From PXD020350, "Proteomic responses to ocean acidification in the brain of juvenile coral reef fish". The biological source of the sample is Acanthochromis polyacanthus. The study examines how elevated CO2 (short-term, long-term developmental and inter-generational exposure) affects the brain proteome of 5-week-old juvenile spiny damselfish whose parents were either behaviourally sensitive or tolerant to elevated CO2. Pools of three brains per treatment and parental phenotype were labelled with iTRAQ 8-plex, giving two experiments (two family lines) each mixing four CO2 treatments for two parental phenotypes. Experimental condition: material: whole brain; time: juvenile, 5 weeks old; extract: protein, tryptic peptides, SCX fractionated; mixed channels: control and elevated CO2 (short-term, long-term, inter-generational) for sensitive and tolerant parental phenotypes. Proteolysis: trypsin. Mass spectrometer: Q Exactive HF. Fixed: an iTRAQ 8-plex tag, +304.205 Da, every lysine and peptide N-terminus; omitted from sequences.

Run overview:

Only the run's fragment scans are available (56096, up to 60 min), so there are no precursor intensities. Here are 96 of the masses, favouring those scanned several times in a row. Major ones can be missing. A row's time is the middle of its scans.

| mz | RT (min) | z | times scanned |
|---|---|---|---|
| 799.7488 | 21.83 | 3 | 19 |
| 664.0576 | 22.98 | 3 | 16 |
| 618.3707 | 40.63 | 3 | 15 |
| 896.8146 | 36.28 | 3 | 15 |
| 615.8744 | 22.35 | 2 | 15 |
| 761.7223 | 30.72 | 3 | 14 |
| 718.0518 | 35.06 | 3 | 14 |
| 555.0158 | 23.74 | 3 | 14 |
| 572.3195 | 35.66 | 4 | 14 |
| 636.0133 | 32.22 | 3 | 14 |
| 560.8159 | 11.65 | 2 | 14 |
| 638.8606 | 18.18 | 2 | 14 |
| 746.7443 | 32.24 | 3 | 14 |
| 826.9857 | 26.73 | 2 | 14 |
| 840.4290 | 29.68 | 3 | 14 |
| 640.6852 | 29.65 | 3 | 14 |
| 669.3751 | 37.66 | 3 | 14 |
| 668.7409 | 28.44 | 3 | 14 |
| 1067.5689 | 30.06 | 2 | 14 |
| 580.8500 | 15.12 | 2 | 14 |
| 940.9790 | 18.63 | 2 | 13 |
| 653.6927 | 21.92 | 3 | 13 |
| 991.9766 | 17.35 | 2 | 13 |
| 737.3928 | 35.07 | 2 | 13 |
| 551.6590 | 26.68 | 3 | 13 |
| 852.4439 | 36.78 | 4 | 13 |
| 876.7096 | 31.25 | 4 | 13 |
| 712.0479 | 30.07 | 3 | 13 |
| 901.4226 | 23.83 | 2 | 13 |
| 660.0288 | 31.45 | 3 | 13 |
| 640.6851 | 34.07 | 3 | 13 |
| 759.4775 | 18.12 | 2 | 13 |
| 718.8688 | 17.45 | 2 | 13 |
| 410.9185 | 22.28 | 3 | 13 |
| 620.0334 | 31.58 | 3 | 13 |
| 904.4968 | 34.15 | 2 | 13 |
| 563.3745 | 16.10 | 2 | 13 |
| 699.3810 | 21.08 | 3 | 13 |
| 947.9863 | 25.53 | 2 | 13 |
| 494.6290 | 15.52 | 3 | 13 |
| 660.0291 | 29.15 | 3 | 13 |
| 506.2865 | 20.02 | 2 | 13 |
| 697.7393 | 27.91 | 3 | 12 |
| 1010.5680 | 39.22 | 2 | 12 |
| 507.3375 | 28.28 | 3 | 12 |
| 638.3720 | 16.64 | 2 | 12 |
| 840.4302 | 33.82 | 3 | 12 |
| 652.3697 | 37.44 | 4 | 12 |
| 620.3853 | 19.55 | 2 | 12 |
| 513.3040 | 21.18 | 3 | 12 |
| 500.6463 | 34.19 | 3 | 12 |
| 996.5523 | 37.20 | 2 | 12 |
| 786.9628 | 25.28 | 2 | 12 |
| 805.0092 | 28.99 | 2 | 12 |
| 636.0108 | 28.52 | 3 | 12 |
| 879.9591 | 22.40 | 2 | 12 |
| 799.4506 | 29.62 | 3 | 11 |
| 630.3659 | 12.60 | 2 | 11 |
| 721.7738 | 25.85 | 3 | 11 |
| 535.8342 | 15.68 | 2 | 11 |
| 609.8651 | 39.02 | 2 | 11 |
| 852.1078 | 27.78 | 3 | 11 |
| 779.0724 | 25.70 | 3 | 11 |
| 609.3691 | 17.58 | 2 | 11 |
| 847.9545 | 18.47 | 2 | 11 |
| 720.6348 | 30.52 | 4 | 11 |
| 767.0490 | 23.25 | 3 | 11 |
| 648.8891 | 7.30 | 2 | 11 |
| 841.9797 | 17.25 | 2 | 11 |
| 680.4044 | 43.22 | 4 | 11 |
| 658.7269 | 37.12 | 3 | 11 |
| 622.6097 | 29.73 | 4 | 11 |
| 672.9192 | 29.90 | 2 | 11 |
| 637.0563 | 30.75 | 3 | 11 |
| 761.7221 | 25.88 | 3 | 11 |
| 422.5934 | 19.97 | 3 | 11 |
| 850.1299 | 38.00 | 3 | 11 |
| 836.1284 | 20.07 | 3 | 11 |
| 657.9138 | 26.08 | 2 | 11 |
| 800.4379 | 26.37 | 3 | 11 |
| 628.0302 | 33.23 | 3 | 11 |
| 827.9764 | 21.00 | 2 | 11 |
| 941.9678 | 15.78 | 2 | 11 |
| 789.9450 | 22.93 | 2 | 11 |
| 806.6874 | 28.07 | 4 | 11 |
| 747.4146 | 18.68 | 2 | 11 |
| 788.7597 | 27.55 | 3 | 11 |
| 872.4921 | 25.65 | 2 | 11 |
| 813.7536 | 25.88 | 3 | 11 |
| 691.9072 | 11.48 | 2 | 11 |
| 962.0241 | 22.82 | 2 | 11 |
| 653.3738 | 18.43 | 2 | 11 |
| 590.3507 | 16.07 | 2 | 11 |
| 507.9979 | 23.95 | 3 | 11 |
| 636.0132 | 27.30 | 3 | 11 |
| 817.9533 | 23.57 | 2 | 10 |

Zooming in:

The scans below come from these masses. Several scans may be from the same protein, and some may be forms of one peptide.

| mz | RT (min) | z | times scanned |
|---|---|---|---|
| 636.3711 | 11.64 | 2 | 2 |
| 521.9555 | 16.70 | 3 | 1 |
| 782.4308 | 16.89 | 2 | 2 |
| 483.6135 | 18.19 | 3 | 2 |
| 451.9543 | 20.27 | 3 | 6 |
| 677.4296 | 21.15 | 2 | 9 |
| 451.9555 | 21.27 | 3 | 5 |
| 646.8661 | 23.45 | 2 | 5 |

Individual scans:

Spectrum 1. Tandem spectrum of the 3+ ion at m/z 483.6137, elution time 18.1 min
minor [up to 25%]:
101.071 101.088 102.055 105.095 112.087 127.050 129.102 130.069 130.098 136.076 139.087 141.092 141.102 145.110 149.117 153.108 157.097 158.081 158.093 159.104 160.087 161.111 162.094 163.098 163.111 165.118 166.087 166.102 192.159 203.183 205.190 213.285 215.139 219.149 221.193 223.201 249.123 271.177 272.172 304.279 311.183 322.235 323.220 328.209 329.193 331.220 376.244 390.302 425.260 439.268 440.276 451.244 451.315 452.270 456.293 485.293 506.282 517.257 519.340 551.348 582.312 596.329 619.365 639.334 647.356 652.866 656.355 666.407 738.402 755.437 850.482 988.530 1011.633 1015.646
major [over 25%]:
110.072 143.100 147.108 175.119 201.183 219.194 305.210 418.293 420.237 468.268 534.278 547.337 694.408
Ions assigned:
y1+ +R: 175.119
y2+ +R: 331.220
y4+ +PG: 485.293
y6+ +GN: 656.355
y7+ +V: 755.437
b1+ +L: 418.293
b2+ +E: 547.337
b3+ +F: 694.408
b5+ +VG: 850.482
y1-NH3+: 158.093
y4-NH3+: 468.268
y5-NH3+: 582.312
y6-NH3+: 639.334
y7-NH3+: 738.402
a1+: 390.302
a2+: 519.340
a3+: 666.407
int. PGR: 311.183
immonium E: 102.055
immonium R-NH3: 112.087
cleaved tag: 305.210
Peptide call: LEFVGNPGRR (confident, 99%)
Protein: Myelin protein zero (A0A3Q1GUQ3)

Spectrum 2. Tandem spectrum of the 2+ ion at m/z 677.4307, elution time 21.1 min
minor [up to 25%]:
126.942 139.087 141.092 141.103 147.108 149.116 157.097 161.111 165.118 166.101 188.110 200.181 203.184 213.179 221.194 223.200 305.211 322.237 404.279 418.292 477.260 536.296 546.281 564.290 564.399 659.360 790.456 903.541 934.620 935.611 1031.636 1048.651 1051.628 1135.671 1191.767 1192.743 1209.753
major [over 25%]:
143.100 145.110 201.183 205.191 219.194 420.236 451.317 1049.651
Ions assigned:
y1+ +K: 451.317
y2+ +L: 564.399
y6+: 934.620
b1+ +D: 420.236
b2+ +G: 477.260
b3+ +S: 564.290
b5+ +IL: 790.456
b6+ +L: 903.541
b3-H2O+: 546.281
b4-H2O+: 659.360
a3+: 536.296
cleaved tag: 305.211
Peptide call: DGSILLK (probable, 95%)
Protein: Myelin protein zero (A0A3Q1GUQ3)

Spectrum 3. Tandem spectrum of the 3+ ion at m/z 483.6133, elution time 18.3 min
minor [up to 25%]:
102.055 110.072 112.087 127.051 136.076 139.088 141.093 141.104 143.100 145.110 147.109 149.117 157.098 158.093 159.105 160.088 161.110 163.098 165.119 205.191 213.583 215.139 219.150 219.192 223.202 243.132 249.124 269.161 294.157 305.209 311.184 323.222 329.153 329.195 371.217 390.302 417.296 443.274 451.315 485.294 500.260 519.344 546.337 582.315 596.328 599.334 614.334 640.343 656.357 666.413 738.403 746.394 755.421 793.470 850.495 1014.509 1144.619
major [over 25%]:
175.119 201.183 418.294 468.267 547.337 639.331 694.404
The same precursor as scan 1 and at about the same time. Recurring here: scan 1's b1+, b2+, b3+, b5+, y1+, y4+, y6+ and y7+.
Ions assigned:
y1+ +R: 175.119
y4+ +PGR: 485.294
y5+ +N: 599.334
y6+ +G: 656.357
y7+ +V: 755.421
b1+ +L: 418.294
b2+ +E: 547.337
b3+ +F: 694.404
b4+ +V: 793.470
b5+ +G: 850.495
y1-NH3+: 158.093
y3-NH3+: 371.217
y4-NH3+: 468.267
y5-NH3+: 582.315
y6-NH3+: 639.331
y7-NH3+: 738.403
y9-NH3+: 1014.509
a1+: 390.302
a2+: 519.344
a3+: 666.413
int. VG: 157.098
int. PGR: 311.184
immonium E: 102.055
immonium R-NH3: 112.087
cleaved tag: 305.209
Peptide call: LEFVGNPGRR (confident, 99%)
Protein: Myelin protein zero (A0A3Q1GUQ3)

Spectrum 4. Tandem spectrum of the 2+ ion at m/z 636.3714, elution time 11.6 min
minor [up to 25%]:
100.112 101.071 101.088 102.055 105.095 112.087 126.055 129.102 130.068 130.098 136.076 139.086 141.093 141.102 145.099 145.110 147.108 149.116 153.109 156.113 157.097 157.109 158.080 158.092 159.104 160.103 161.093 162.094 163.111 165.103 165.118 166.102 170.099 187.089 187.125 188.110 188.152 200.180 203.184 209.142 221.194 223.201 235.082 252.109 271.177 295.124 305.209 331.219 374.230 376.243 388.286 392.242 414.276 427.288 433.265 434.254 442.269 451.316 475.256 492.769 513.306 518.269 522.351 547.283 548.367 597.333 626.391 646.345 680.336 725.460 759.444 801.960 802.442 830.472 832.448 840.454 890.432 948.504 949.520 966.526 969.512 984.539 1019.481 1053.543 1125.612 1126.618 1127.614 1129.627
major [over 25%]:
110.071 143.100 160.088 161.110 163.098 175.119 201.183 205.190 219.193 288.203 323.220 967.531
Ions assigned:
y1+ +R: 175.119
y2+ +I: 288.203
y5+ +GSD: 547.283
y6+ +V: 646.345
y8+ +AL: 830.472
b1+ +H: 442.269
b2+ +A: 513.306
b3+ +L: 626.391
b4+ +V: 725.460
b7+ +GSD: 984.539
b7++: 492.769
y1-H2O+: 157.109
y1-NH3+: 158.092
y2-NH3+: 271.177
b7-H2O+: 966.526
a1+: 414.276
immonium H: 110.071
immonium R-NH3: 112.087
cleaved tag: 305.209
Peptide call: HALVGSDIR (confident, 99%)
Protein: Myelin protein zero (A0A3Q1GUQ3)

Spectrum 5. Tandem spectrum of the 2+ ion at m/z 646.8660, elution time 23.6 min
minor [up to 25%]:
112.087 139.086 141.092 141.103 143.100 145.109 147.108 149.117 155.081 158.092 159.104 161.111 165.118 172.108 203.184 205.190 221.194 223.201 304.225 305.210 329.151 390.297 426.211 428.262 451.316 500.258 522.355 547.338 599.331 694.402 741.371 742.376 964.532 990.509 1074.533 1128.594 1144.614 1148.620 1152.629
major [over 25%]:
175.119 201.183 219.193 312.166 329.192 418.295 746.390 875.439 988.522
Against scan 3, this peptide measures about 156.10 Da lighter. Shared peaks include scan 3's b1+, b2+, b3+ and y1+. Shifted by that mass: scan 3's y4+ to 329.192 (y3+ here), y6+ to 500.258 (y5+ here), y7+ to 599.331 (y6+ here).
Ions assigned:
y1+ +R: 175.119
y3+ +PG: 329.192
y5+ +GN: 500.258
y6+ +V: 599.331
y7+ +F: 746.390
y8+ +E: 875.439
b1+ +L: 418.295
b2+ +E: 547.338
b3+ +F: 694.402
b6+ +VGN: 964.532
y1-NH3+: 158.092
y3-NH3+: 312.166
y4-NH3+: 426.211
a1+: 390.297
immonium R-NH3: 112.087
cleaved tag: 305.210
Peptide call: LEFVGNPGR (confident, 99%)
Protein: Myelin protein zero (A0A3Q1GUQ3)

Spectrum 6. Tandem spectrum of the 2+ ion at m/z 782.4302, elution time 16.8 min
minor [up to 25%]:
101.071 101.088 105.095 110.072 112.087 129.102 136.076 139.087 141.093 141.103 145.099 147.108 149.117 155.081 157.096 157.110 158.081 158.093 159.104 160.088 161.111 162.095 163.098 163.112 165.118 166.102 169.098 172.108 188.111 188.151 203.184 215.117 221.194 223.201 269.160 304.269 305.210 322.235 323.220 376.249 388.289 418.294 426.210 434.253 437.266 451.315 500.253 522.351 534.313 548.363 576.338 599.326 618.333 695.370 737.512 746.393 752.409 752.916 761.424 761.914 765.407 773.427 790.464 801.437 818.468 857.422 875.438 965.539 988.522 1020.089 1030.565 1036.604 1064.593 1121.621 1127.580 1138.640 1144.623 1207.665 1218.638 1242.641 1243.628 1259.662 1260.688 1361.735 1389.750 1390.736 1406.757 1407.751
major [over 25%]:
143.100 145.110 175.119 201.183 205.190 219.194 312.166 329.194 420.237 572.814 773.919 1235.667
Against scan 5, this peptide measures about 271.13 Da heavier. The peaks in common include scan 5's y1+, y3+, y5+, y6+, y7+ and y8+. Shifted by that mass: that scan's b2+ to 818.468 (b4+ here), b3+ to 965.539 (b5+ here), b6+ to 1235.667 (b8+ here).
Ions assigned:
y1+ +R: 175.119
y3+ +PG: 329.194
y5+ +GN: 500.253
y6+ +V: 599.326
y7+ +F: 746.393
y8+ +E: 875.438
y9+ +L: 988.522
y10+ +R: 1144.623
y10++: 572.814
b1+ +D: 420.237
b2+ +R: 576.338
b4+ +LE: 818.468
b5+ +F: 965.539
b6+ +V: 1064.593
b7+ +G: 1121.621
b8+ +N: 1235.667
b8++: 618.333
b10+ +PG: 1389.750
b10++: 695.370
y1-H2O+: 157.110
y1-NH3+: 158.093
y2-NH3+: 215.117
y3-NH3+: 312.166
y4-NH3+: 426.210
y8-H2O+: 857.422
y10-NH3+: 1127.580
b4-NH3+: 801.437
b8-NH3+: 1218.638
a6+: 1036.604
a8+: 1207.665
prec-H2O++: 773.427
prec-NH3++: 773.919
immonium R-NH3: 112.087
cleaved tag: 305.210
Peptide call: DRLEFVGNPGR (confident, 99%)
Protein: Myelin protein zero (A0A3Q1GUQ3)

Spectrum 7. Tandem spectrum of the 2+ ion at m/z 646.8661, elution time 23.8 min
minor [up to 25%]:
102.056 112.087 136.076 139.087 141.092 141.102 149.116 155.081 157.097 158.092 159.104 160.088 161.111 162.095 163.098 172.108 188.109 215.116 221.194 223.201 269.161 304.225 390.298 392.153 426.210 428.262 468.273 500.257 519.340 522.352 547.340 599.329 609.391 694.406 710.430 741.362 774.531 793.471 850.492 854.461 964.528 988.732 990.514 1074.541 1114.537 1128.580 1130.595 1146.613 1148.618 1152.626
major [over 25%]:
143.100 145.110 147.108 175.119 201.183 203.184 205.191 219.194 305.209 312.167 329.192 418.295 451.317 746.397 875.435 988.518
Same precursor as scan 5 and at about the same time. Shared peaks include scan 5's b3+, b6+, y1+, y3+, y5+, y6+, y7+ and y8+.
Ions assigned:
y1+ +R: 175.119
y3+ +PG: 329.192
y5+ +GN: 500.257
y6+ +V: 599.329
y7+ +F: 746.397
y8+ +E: 875.435
b1+ +L: 418.295
b2+ +E: 547.340
b3+ +F: 694.406
b4+ +V: 793.471
b5+ +G: 850.492
b6+ +N: 964.528
y1-NH3+: 158.092
y2-NH3+: 215.116
y3-NH3+: 312.167
y4-NH3+: 426.210
a1+: 390.298
a2+: 519.340
immonium E: 102.056
immonium R-NH3: 112.087
cleaved tag: 305.209
Peptide call: LEFVGNPGR (confident, 99%)
Protein: Myelin protein zero (A0A3Q1GUQ3)

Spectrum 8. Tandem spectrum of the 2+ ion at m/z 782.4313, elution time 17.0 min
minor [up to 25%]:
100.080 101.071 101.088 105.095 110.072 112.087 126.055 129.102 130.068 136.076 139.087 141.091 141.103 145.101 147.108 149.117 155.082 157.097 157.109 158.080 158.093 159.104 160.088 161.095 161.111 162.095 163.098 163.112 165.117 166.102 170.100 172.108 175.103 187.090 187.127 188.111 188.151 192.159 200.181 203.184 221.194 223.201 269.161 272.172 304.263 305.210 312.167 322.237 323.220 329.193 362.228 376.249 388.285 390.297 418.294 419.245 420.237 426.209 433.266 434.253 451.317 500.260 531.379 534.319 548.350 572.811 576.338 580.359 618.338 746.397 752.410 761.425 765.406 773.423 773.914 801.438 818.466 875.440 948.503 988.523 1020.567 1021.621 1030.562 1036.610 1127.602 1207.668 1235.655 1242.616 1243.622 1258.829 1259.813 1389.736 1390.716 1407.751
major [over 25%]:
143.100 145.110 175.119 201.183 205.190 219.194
The same precursor as scan 6 and at about the same time. The peaks in common include that scan's b10+, y1+, y3+, y5+, y7+, y8+, y9+ and y10++.
Ions assigned:
y1+ +R: 175.119
y3+ +PG: 329.193
y5+ +GN: 500.260
y7+ +FV: 746.397
y8+ +E: 875.440
y9+ +L: 988.523
y10++ +R: 572.811
b1+ +D: 420.237
b2+ +R: 576.338
b4+ +LE: 818.466
b8+: 1235.655
b8++: 618.338
b10+ +PG: 1389.736
y1-H2O+: 157.109
y1-NH3+: 158.093
y3-NH3+: 312.167
y4-NH3+: 426.209
y10-NH3+: 1127.602
b4-NH3+: 801.438
b5-NH3+: 948.503
a2+: 548.350
a8+: 1207.668
prec-H2O++: 773.423
prec-NH3++: 773.914
immonium R-NH3: 112.087
cleaved tag: 305.210
Peptide call: DRLEFVGNPGR (confident, 99%)
Protein: Myelin protein zero (A0A3Q1GUQ3)

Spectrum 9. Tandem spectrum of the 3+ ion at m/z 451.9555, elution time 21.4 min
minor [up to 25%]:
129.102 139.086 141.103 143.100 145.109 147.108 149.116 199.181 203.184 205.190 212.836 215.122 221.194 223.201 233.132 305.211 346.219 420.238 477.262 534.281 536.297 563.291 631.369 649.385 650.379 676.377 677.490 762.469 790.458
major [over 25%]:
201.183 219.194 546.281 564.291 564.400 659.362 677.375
Same neutral mass as scan 2, at another charge and at about the same time. Recurring here: scan 2's b1+, b2+, b3+, b5+ and y2+.
Ions assigned:
y2+ +LK: 564.400
y3+ +L: 677.490
b1+ +D: 420.238
b2+ +G: 477.262
b3+ +S: 564.291
b4+ +I: 677.375
b5+ +L: 790.458
b3-H2O+: 546.281
b4-H2O+: 659.362
a3+: 536.297
cleaved tag: 305.211
Peptide call: DGSILLK (confident, 98%)
Protein: Myelin protein zero (A0A3Q1GUQ3)

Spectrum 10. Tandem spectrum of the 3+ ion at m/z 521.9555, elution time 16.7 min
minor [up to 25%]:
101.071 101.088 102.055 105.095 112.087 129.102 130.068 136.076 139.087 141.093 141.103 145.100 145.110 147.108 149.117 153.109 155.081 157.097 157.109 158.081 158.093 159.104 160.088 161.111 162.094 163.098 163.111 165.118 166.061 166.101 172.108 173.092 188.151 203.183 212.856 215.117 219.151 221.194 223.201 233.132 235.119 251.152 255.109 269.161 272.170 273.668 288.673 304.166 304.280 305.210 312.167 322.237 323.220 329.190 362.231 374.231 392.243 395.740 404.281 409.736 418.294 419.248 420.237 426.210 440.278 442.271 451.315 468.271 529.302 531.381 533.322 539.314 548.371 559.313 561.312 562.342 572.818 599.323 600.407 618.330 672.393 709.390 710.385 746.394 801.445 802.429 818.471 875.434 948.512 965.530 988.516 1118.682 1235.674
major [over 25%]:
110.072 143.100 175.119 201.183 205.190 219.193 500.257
The same neutral mass as scan 6, in a different charge state and at about the same time. Shared peaks include scan 6's y1+, y3+, y5+, y6+, y7+, y8+, y9+ and y10++.
Ions assigned:
y1+ +R: 175.119
y3+ +PG: 329.190
y5+ +GN: 500.257
y6+ +V: 599.323
y7+ +F: 746.394
y8+ +E: 875.434
y9+ +L: 988.516
y10++ +R: 572.818
b1+ +D: 420.237
b2++ +R: 288.673
b4+ +LE: 818.471
b4++: 409.736
b5+ +F: 965.530
b7++ +VG: 561.312
b8+ +N: 1235.674
b8++: 618.330
y1-H2O+: 157.109
y1-NH3+: 158.093
y2-NH3+: 215.117
y3-NH3+: 312.167
y4-NH3+: 426.210
b2-NH3+: 559.313
b3-NH3+: 672.393
b4-NH3+: 801.445
b5-NH3+: 948.512
a1+: 392.243
int. FVG: 304.166
immonium E: 102.055
immonium R-NH3: 112.087
cleaved tag: 305.210
Peptide call: DRLEFVGNPGR (confident, 99%)
Protein: Myelin protein zero (A0A3Q1GUQ3)

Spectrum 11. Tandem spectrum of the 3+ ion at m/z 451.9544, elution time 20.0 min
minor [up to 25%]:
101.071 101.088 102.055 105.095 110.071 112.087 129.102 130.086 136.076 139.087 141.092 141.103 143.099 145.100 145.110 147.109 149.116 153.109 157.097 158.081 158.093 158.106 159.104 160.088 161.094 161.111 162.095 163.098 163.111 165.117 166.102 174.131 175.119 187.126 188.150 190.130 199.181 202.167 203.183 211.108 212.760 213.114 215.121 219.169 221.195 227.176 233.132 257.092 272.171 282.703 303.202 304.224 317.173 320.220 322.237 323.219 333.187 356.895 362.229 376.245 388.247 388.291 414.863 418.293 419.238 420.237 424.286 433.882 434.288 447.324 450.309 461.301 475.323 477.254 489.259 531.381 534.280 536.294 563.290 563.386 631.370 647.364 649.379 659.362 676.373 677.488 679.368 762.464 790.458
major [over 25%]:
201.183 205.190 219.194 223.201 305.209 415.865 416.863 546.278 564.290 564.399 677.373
The same precursor as scan 9. The peaks in common include scan 9's b1+, b2+, b3+, b4+, b5+, y2+ and y3+.
Ions assigned:
y2+ +LK: 564.399
y2++: 282.703
y3+ +L: 677.488
b1+ +D: 420.237
b2+ +G: 477.254
b3+ +S: 564.290
b4+ +I: 677.373
b5+ +L: 790.458
y1-NH3+: 434.288
b3-H2O+: 546.278
b4-H2O+: 659.362
a3+: 536.294
a4+: 649.379
a5+: 762.464
cleaved tag: 305.209
Peptide call: DGSILLK (probable, 90%)
Protein: Myelin protein zero (A0A3Q1GUQ3)

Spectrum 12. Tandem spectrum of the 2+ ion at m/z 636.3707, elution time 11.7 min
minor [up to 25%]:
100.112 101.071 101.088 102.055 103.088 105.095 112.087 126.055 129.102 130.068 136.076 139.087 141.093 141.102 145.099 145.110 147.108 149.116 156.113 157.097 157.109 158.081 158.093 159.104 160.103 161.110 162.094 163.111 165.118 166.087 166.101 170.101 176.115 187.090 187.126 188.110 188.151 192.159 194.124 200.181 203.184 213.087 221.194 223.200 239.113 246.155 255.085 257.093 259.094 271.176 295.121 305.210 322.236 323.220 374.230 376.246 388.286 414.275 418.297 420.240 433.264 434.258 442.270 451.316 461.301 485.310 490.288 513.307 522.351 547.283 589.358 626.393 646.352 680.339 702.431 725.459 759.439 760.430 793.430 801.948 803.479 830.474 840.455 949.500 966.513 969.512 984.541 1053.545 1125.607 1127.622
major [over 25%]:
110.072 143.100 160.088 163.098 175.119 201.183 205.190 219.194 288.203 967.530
The same precursor as scan 4 and at about the same time. Recurring here: scan 4's b3+, b4+, b7+, y1+, y2+, y5+, y6+ and y8+.
Ions assigned:
y1+ +R: 175.119
y2+ +I: 288.203
y5+ +GSD: 547.283
y6+ +V: 646.352
y7+ +L: 759.439
y8+ +A: 830.474
b1+ +H: 442.270
b2+ +A: 513.307
b3+ +L: 626.393
b4+ +V: 725.459
b7+ +GSD: 984.541
y1-H2O+: 157.109
y1-NH3+: 158.093
y2-NH3+: 271.176
a1+: 414.275
a2+: 485.310
immonium H: 110.072
immonium R-NH3: 112.087
cleaved tag: 305.210
Peptide call: HALVGSDIR (confident, 99%)
Protein: Myelin protein zero (A0A3Q1GUQ3)

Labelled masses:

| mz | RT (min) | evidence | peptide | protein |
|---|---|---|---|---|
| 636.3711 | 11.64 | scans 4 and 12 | HALVGSDIR | Myelin protein zero (A0A3Q1GUQ3) |
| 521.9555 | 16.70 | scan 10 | DRLEFVGNPGR | Myelin protein zero (A0A3Q1GUQ3) |
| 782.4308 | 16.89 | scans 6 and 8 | DRLEFVGNPGR | Myelin protein zero (A0A3Q1GUQ3) |
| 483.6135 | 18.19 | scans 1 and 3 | LEFVGNPGRR | Myelin protein zero (A0A3Q1GUQ3) |
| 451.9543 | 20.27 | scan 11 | DGSILLK | Myelin protein zero (A0A3Q1GUQ3) |
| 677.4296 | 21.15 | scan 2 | DGSILLK | Myelin protein zero (A0A3Q1GUQ3) |
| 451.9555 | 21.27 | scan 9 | DGSILLK | Myelin protein zero (A0A3Q1GUQ3) |
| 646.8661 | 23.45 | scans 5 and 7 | LEFVGNPGR | Myelin protein zero (A0A3Q1GUQ3) |

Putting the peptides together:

- Scans 1, 2, 3, 4, 5, 6, 7, 8, 9, 10, 11 and 12: 5 peptides of Myelin protein zero (A0A3Q1GUQ3). These scans cover residues 61-69 and 119-137 of its 242 residues.